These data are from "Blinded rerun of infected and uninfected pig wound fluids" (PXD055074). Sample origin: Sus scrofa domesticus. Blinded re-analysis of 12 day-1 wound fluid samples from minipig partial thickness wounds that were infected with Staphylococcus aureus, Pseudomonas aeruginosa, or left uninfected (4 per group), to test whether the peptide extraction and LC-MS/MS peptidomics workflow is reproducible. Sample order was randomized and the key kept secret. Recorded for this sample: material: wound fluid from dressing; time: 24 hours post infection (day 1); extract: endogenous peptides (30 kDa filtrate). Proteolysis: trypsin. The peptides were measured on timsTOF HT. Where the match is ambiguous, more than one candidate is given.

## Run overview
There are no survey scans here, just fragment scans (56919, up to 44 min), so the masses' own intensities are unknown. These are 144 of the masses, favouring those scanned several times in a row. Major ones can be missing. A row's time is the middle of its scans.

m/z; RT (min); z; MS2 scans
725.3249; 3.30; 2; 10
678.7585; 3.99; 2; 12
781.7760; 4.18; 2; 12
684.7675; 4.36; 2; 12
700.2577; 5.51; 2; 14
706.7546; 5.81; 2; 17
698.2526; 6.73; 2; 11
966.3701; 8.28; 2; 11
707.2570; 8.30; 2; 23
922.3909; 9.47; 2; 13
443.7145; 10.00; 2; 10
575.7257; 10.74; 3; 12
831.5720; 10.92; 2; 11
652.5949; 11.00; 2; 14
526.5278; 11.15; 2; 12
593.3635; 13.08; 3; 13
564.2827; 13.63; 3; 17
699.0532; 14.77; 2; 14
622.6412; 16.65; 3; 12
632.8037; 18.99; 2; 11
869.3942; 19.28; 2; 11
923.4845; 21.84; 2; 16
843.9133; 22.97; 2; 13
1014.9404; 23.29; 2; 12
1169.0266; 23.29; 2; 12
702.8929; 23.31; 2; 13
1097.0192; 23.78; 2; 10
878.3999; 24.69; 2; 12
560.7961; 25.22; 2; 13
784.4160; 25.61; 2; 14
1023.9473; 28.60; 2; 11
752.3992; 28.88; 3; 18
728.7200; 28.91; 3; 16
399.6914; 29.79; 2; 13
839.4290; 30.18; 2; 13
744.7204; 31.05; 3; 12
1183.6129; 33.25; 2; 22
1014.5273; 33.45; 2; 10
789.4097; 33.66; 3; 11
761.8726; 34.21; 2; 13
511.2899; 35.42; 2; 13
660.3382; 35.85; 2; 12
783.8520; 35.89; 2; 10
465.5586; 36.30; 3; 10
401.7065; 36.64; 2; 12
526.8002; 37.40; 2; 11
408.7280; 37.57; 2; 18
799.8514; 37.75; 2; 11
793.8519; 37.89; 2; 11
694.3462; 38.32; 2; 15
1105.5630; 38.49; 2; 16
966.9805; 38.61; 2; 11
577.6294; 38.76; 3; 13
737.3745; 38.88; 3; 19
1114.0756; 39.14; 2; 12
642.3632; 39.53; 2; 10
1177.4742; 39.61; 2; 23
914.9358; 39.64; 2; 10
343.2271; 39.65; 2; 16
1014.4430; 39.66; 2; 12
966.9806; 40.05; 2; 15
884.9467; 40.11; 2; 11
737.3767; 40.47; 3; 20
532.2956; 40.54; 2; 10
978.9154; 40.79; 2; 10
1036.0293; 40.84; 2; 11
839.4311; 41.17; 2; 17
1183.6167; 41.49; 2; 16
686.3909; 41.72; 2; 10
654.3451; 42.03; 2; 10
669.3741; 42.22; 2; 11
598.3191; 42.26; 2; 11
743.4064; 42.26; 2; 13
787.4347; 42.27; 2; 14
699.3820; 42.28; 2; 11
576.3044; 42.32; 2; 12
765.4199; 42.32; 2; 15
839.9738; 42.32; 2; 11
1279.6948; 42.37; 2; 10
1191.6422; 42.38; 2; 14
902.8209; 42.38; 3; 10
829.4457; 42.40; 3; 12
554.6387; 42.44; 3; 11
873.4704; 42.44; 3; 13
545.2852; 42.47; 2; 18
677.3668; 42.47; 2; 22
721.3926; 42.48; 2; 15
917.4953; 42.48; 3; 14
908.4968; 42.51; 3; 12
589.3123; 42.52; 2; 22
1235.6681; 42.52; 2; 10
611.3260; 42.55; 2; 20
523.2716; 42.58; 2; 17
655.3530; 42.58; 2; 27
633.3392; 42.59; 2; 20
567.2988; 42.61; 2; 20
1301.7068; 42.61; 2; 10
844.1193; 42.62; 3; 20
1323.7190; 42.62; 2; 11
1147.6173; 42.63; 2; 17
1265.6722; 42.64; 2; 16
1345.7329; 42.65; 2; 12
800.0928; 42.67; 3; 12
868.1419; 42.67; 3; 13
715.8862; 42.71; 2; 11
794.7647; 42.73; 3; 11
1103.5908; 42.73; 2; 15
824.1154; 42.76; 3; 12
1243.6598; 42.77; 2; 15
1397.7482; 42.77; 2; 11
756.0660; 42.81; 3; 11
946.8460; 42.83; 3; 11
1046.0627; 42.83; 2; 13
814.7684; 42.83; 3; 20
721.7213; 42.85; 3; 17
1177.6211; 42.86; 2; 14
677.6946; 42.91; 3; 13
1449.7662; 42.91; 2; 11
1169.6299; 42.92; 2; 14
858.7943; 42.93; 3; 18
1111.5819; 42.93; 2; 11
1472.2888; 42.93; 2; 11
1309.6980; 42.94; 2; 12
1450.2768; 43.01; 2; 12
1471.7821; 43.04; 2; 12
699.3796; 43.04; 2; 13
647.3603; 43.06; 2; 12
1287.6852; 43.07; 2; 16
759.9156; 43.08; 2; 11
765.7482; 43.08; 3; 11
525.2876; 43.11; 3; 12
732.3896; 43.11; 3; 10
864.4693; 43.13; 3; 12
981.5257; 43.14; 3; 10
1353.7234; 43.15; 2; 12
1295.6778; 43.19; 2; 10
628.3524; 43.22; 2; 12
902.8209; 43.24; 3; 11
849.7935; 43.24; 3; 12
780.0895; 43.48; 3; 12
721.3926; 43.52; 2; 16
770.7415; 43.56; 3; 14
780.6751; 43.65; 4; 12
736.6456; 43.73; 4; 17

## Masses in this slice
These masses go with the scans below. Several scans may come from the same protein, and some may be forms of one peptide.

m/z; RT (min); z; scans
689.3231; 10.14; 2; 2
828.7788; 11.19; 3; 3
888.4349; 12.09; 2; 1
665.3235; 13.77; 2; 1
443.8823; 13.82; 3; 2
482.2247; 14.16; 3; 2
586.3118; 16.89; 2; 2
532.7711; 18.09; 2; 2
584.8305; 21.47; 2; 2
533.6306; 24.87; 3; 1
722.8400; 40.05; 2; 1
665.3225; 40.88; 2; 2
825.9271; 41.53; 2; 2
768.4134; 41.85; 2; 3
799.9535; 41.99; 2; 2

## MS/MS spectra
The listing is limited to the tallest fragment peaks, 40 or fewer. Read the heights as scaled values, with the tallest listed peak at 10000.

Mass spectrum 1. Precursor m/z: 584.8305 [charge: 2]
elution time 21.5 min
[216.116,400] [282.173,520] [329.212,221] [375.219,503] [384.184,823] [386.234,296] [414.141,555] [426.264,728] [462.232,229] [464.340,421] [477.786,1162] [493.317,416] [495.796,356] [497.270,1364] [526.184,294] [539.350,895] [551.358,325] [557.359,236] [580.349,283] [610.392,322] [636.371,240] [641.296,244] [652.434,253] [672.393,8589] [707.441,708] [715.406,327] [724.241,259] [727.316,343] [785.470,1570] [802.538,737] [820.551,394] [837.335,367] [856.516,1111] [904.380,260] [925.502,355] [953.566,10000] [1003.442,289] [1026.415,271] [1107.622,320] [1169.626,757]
Matches: {"SQPALPISKID": 0.99}
Identified fragments: 375.22 -> y3; 384.18 -> b4; 497.27 -> b5; 539.35 -> PISKI internal; 672.39 -> y6; 785.47 -> y7; 856.52 -> y8; 953.57 -> y9

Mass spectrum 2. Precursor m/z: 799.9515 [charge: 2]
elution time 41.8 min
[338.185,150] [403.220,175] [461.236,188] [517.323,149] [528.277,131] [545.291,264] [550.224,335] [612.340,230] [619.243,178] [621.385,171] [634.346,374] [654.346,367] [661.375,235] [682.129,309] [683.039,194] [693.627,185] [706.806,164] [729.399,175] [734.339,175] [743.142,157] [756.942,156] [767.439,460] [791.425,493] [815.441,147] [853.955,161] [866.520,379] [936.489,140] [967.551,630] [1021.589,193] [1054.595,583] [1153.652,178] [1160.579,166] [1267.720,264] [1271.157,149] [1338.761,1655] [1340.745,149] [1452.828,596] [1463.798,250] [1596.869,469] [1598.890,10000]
Matches: {"FLANVSTVLTSKYR": 0.99}
Identified fragments: 338.19 -> y2; 528.28 -> b5-NH3; 634.35 -> y11 2+; 654.35 -> y5; 767.44 -> y6; 791.43 -> precursor-NH3 2+; 815.44 -> b8-NH3; 866.52 -> y7; 967.55 -> y8; 1054.60 -> y9; 1153.65 -> y10; 1267.72 -> y11; 1338.76 -> y12; 1598.89 -> precursor

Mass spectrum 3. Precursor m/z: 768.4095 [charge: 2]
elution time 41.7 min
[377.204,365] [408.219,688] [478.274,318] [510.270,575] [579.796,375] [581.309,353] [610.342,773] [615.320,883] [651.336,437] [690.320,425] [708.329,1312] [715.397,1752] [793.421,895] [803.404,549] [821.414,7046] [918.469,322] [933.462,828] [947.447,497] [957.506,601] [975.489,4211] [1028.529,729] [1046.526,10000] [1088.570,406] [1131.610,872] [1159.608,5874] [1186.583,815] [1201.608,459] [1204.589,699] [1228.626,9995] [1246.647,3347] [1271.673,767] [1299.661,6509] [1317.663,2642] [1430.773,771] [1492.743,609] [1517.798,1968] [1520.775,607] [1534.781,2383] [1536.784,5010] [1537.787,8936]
Matches: {"AVGHLDDLPGALSALS": 0.99}
Identified fragments: 377.20 -> y4; 478.27 -> b5; 690.32 -> b7-H2O; 708.33 -> b7; 715.40 -> y8; 793.42 -> a8; 803.40 -> b8-H2O; 821.41 -> b8; 918.47 -> b9; 975.49 -> b10; 1028.53 -> b11-H2O; 1046.53 -> b11; 1131.61 -> a12; 1159.61 -> b12; 1228.63 -> b13-H2O; 1246.65 -> b13; 1299.66 -> b14-H2O; 1317.66 -> b14; 1430.77 -> b15

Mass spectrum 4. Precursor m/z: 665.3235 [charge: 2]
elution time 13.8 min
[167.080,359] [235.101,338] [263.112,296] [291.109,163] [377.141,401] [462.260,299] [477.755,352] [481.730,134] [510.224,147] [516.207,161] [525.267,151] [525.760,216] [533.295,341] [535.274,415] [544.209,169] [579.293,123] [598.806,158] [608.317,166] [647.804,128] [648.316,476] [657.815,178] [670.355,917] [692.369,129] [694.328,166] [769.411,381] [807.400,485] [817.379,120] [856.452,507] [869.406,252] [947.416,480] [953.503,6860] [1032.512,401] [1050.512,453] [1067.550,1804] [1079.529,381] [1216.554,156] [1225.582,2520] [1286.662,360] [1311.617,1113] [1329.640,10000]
Matches: {"DFNPSVHASLDK": 0.99}
Identified fragments: 377.14 -> b3; 462.26 -> y4; 525.27 -> y10-H2O 2+; 525.76 -> b10-H2O 2+; 533.30 -> y5; 544.21 -> b5-NH3; 579.29 -> PSVHAS internal; 598.81 -> y11-H2O 2+; 670.36 -> y6; 769.41 -> y7; 856.45 -> y8; 953.50 -> y9; 1050.51 -> b10-H2O; 1067.55 -> y10; 1329.64 -> precursor

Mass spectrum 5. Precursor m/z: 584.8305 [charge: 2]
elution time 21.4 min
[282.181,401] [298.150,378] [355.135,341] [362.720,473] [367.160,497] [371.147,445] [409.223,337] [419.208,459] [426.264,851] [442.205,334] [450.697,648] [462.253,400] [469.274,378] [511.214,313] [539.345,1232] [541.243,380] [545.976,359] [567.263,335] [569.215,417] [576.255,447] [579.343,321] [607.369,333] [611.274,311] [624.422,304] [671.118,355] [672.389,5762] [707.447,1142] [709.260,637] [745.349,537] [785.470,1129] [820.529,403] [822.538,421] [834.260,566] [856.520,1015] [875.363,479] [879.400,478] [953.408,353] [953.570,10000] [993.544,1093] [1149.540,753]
The same precursor as scan 1 and at about the same time. Recurring here: that scan's y6, y7, y8 and y9.
Matches: {"SQPALPISKID": 0.99}
Identified fragments: 282.18 -> PAL internal; 367.16 -> b4-NH3; 462.25 -> y4; 579.34 -> PALPIS internal; 672.39 -> y6; 785.47 -> y7; 856.52 -> y8; 953.57 -> y9

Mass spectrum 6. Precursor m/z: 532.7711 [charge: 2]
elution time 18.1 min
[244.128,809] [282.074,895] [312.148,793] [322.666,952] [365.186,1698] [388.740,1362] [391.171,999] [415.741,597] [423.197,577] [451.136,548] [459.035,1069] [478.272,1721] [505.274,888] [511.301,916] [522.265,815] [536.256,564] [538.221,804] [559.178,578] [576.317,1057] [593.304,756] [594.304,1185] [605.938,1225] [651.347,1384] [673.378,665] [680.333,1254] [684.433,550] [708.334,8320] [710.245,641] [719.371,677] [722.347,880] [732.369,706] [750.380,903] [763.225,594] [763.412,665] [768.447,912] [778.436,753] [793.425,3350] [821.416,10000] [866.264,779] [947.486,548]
Against scan 3, this peptide measures about 471.28 Da lighter. Shared peaks include that scan's b5, b7 and b8. Moved by the same mass: that scan's y8 to 244.13 (y3 here).
Matches: {"AVGHLDDLPGA": 0.99}
Identified fragments: 244.13 -> y3; 365.19 -> b4; 423.20 -> GHLD internal; 478.27 -> b5; 593.30 -> b6; 680.33 -> a7; 708.33 -> b7; 821.42 -> b8

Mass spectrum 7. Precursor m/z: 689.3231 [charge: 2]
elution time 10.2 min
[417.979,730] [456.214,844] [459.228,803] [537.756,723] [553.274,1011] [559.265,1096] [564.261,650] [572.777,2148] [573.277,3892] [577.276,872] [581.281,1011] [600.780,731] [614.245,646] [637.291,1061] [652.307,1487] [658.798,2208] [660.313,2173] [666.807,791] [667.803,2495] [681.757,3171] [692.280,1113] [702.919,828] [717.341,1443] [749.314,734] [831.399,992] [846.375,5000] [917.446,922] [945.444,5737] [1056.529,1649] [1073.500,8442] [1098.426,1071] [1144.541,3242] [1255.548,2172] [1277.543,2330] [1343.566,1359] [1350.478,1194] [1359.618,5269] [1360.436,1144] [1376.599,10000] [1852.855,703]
Matches: {"SRWETGEVQAQS": 0.99}
Identified fragments: 559.27 -> b4; 564.26 -> b10-NH3 2+; 572.78 -> b10 2+; 573.28 -> RWET internal; 637.29 -> y11-NH3 2+; 660.31 -> b5; 717.34 -> b6; 846.38 -> b7; 917.45 -> a8; 945.44 -> b8; 1073.50 -> b9; 1144.54 -> b10

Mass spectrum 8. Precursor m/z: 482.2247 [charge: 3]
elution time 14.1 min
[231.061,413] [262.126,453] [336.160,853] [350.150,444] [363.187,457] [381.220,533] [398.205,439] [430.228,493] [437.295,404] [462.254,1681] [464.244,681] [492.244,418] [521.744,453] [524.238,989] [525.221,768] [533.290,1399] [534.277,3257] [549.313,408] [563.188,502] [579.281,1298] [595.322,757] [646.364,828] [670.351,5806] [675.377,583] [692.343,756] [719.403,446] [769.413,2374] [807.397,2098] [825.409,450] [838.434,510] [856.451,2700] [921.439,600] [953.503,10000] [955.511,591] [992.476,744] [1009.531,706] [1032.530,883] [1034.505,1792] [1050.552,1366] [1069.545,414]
Compared with scan 4, this peptide measures about 115.02 Da heavier. Shared peaks include that scan's y4, y5, y6, y7, y8 and y9.
Matches: {"DDFNPSVHASLDK": 0.99}
Identified fragments: 231.06 -> b2; 398.21 -> NPSV internal; 462.25 -> y4; 533.29 -> y5; 534.28 -> y10 2+; 670.35 -> y6; 769.41 -> y7; 838.43 -> y8-H2O; 856.45 -> y8; 953.50 -> y9

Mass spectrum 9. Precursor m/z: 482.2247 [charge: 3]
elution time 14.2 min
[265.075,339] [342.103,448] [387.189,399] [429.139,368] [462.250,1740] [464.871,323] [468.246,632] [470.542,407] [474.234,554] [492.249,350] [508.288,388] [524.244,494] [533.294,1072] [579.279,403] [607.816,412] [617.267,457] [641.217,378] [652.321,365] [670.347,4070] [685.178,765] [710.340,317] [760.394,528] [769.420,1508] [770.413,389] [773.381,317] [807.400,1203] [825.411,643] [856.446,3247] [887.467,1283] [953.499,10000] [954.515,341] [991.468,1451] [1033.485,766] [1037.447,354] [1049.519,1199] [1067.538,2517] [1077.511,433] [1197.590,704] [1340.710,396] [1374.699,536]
Same precursor as scan 8 and at about the same time. Recurring here: that scan's y4, y5, y6, y7, y8 and y9.
Matches: {"DDFNPSVHASLDK": 0.99}
Identified fragments: 462.25 -> y4; 468.25 -> y9-H2O 2+; 533.29 -> y5; 607.82 -> y11 2+; 670.35 -> y6; 769.42 -> y7; 856.45 -> y8; 953.50 -> y9; 1049.52 -> y10-H2O; 1067.54 -> y10; 1197.59 -> y11-NH3

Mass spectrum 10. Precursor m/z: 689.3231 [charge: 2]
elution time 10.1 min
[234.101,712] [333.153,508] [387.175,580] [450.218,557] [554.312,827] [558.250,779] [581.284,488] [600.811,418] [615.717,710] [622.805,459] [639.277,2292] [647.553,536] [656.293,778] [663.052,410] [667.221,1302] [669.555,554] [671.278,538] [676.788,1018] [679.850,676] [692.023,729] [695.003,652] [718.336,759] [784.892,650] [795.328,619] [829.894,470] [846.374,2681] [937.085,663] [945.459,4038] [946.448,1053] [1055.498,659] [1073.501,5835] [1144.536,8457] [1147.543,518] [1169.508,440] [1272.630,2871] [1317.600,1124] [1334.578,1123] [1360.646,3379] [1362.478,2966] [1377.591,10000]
The same precursor as scan 7 and at about the same time. The peaks in common include scan 7's b7, b9 and b10.
Matches: {"SRWETGEVQAQS": 0.90}
Identified fragments: 718.34 -> y7; 846.37 -> b7; 1055.50 -> b9-H2O; 1073.50 -> b9; 1144.54 -> b10

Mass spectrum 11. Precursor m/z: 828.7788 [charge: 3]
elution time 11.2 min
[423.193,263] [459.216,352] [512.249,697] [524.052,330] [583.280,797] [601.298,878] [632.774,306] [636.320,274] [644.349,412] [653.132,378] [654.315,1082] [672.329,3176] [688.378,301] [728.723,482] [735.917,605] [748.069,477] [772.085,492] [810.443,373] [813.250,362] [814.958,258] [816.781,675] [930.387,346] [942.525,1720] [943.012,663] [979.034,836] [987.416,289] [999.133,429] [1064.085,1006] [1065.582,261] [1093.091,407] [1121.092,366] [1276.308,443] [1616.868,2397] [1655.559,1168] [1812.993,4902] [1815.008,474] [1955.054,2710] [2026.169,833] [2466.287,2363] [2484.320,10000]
Matches: {"ATAGGTAAAPVPPASAPKGAQAPTKAPQ": 0.90}
Identified fragments: 459.22 -> b6; 512.25 -> b7-H2O; 583.28 -> b8-H2O; 601.30 -> b8; 654.32 -> b9-H2O; 672.33 -> b9; 942.53 -> y20 2+; 1064.09 -> y23 2+; 1121.09 -> b26 2+; 1616.87 -> y17; 1812.99 -> y19; 1955.05 -> y21; 2484.32 -> precursor

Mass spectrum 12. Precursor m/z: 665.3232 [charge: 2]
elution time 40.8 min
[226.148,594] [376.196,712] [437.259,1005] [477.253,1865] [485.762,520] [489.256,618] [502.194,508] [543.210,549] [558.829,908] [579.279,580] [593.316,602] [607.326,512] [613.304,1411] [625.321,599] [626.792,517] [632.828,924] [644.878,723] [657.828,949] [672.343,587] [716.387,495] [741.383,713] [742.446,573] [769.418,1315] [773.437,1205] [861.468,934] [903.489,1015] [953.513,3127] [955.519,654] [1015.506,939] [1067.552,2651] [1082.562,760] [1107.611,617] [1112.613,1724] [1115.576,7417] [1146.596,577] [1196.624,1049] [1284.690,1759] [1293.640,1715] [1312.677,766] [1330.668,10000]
The same precursor as scan 4, but 27 min later. Recurring here: that scan's y7, y9 and y10.
Matches: {"DFNPSVHASLDK": 0.65}
Identified fragments: 477.25 -> y9 2+; 543.21 -> b5-H2O; 769.42 -> y7; 953.51 -> y9; 1067.55 -> y10; 1196.62 -> y11-H2O

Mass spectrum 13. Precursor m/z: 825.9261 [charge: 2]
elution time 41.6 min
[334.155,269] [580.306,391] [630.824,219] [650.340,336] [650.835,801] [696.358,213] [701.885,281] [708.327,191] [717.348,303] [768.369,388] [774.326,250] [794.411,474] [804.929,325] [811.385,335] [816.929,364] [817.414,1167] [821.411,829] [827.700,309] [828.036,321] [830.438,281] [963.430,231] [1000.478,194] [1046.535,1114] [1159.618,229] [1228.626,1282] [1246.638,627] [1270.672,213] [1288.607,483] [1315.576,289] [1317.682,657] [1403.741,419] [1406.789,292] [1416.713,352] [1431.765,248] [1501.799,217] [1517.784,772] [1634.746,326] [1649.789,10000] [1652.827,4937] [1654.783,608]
Against scan 3, this peptide measures about 115.03 Da heavier. Recurring here: that scan's b7, b8, b11, b12, b13 and b14. Shifted by that mass: that scan's y8 to 830.44 (y9 here).
Matches: {"AVGHLDDLPGALSALSD": 0.75}
Identified fragments: 334.16 -> y3; 580.31 -> b12 2+; 650.34 -> b14-H2O 2+; 708.33 -> b7; 816.93 -> precursor-H2O 2+; 817.41 -> precursor-NH3 2+; 821.41 -> b8; 830.44 -> y9; 1046.54 -> b11; 1159.62 -> b12; 1228.63 -> b13-H2O; 1246.64 -> b13; 1317.68 -> b14; 1517.78 -> b16

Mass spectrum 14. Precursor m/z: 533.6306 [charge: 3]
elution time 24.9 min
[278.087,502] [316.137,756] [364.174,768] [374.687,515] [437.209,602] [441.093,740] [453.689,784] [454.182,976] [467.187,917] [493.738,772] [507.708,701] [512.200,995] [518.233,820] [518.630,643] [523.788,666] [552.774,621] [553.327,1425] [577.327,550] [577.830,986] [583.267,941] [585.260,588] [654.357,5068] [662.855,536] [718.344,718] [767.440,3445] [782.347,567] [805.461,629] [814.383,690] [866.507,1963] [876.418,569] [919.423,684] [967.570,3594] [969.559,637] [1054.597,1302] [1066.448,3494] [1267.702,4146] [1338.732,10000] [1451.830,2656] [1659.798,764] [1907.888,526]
Same neutral mass as scan 2, at another charge, but 17 min earlier. Shared peaks include that scan's y5, y6, y7, y8, y9, y11 and y12.
Matches: {"FLANVSTVLTSKYR": 0.99}
Identified fragments: 577.33 -> y10 2+; 654.36 -> y5; 767.44 -> y6; 866.51 -> y7; 967.57 -> y8; 1054.60 -> y9; 1267.70 -> y11; 1338.73 -> y12; 1451.83 -> y13

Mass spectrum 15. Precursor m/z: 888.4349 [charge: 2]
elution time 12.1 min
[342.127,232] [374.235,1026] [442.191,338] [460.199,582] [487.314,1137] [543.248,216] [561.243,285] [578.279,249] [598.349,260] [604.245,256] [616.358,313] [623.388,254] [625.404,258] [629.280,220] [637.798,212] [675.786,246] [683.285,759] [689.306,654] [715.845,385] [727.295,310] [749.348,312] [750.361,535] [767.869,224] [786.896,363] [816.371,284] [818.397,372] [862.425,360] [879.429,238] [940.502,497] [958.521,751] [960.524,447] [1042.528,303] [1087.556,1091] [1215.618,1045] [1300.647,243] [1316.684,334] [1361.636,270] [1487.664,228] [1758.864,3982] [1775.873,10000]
Matches: {"AATSETQEQDVEIVQK": 0.90}
Identified fragments: 374.24 -> y3; 442.19 -> b5-H2O; 460.20 -> b5; 487.31 -> y4; 543.25 -> b6-H2O; 561.24 -> b6; 598.35 -> y5-H2O; 616.36 -> y5; 689.31 -> b7; 879.43 -> precursor-H2O 2+; 940.50 -> y8-H2O; 958.52 -> y8; 1087.56 -> y9; 1215.62 -> y10; 1316.68 -> y11

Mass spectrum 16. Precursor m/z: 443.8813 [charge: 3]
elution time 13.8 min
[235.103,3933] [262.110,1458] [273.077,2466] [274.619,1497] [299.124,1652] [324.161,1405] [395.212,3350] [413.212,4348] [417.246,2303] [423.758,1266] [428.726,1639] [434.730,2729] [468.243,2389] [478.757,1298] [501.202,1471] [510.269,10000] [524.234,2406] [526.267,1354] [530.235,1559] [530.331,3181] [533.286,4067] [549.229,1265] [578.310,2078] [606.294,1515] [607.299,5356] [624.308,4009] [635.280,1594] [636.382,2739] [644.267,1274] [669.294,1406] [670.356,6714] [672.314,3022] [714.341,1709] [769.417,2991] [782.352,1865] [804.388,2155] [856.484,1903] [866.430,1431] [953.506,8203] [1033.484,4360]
The same neutral mass as scan 4, in a different charge state and at about the same time. Shared peaks include that scan's y5, y6, y7 and y9.
Matches: {"DFNPSVHASLDK": 0.80}
Identified fragments: 428.73 -> y8 2+; 468.24 -> y9-H2O 2+; 533.29 -> y5; 670.36 -> y6; 769.42 -> y7; 953.51 -> y9

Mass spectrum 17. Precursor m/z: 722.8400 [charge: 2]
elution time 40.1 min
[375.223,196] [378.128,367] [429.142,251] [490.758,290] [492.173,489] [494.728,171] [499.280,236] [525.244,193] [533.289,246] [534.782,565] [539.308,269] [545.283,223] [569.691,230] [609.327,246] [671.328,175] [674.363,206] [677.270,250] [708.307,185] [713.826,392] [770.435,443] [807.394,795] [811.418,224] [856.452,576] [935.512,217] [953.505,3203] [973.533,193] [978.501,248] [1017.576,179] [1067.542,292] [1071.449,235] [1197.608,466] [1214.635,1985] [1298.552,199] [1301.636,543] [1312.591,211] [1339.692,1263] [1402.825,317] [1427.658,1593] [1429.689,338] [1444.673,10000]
The same neutral mass as scan 8, at another charge, but 26 min later. Shared peaks include that scan's y5, y8 and y9.
Matches: {"DDFNPSVHASLDK": 0.99}
Identified fragments: 375.22 -> y3; 378.13 -> b3; 492.17 -> b4; 533.29 -> y5; 713.83 -> precursor-H2O 2+; 856.45 -> y8; 953.51 -> y9; 1067.54 -> y10; 1197.61 -> y11-NH3; 1214.64 -> y11; 1298.55 -> b12; 1312.59 -> y12-NH3; 1444.67 -> precursor

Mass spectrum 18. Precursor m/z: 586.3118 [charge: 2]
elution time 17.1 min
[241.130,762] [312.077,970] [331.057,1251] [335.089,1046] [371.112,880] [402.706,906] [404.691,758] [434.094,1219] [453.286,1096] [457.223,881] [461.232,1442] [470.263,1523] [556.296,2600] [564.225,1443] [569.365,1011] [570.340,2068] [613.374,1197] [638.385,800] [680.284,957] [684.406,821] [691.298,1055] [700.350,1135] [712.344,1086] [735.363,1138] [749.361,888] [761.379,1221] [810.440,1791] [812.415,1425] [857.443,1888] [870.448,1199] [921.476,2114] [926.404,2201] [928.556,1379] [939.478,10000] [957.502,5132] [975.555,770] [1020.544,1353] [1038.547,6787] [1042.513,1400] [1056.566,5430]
Matches: {"EKVLVDEGSVP": 0.98}
Identified fragments: 569.37 -> b5; 684.41 -> b6; 870.45 -> b8; 939.48 -> b9-H2O; 957.50 -> b9; 1038.55 -> b10-H2O; 1056.57 -> b10

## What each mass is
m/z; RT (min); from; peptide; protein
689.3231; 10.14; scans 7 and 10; SRWETGEVQAQS; LSP1
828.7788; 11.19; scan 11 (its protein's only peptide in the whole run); ATAGGTAAAPVPPASAPKGAQAPTKAPQ; RPL29 (rests on one peptide)
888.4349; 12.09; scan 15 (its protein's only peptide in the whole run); AATSETQEQDVEIVQK; MMP1 (rests on one peptide)
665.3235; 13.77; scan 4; DFNPSVHASLDK; HBA (or a close relative)
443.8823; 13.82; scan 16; DFNPSVHASLDK (uncertain); HBA (or a close relative), if the peptide is right
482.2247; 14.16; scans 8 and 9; DDFNPSVHASLDK; HBA (or a close relative)
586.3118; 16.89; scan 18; EKVLVDEGSVP; LSP1
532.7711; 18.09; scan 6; AVGHLDDLPGA; HBA (or a close relative)
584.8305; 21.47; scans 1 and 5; SQPALPISKID; LSP1
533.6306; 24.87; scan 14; FLANVSTVLTSKYR; HBA (or a close relative)
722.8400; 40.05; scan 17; DDFNPSVHASLDK; HBA (or a close relative)
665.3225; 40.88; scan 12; DFNPSVHASLDK (uncertain); HBA (or a close relative), if the peptide is right
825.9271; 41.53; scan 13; AVGHLDDLPGALSALSD (uncertain); HBA (or a close relative), if the peptide is right
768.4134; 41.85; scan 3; AVGHLDDLPGALSALS; HBA (or a close relative)
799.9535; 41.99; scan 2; FLANVSTVLTSKYR; HBA (or a close relative)

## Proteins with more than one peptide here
- Scans 1, 5, 7, 10 and 18: 3 peptides of Lymphocyte-specific protein 1 (LSP1, A0A0B8S055). These scans cover residues 232-242, 279-290 and 343-353 of its 353 residues.
- Scans 2, 3, 4, 6, 8, 9, 14 and 17: 5 peptides of Hemoglobin subunit alpha (HBA, P01965). These scans cover residues 69-84 and 115-141 of its 141 residues. Scans 12, 13 and 16 may belong here too.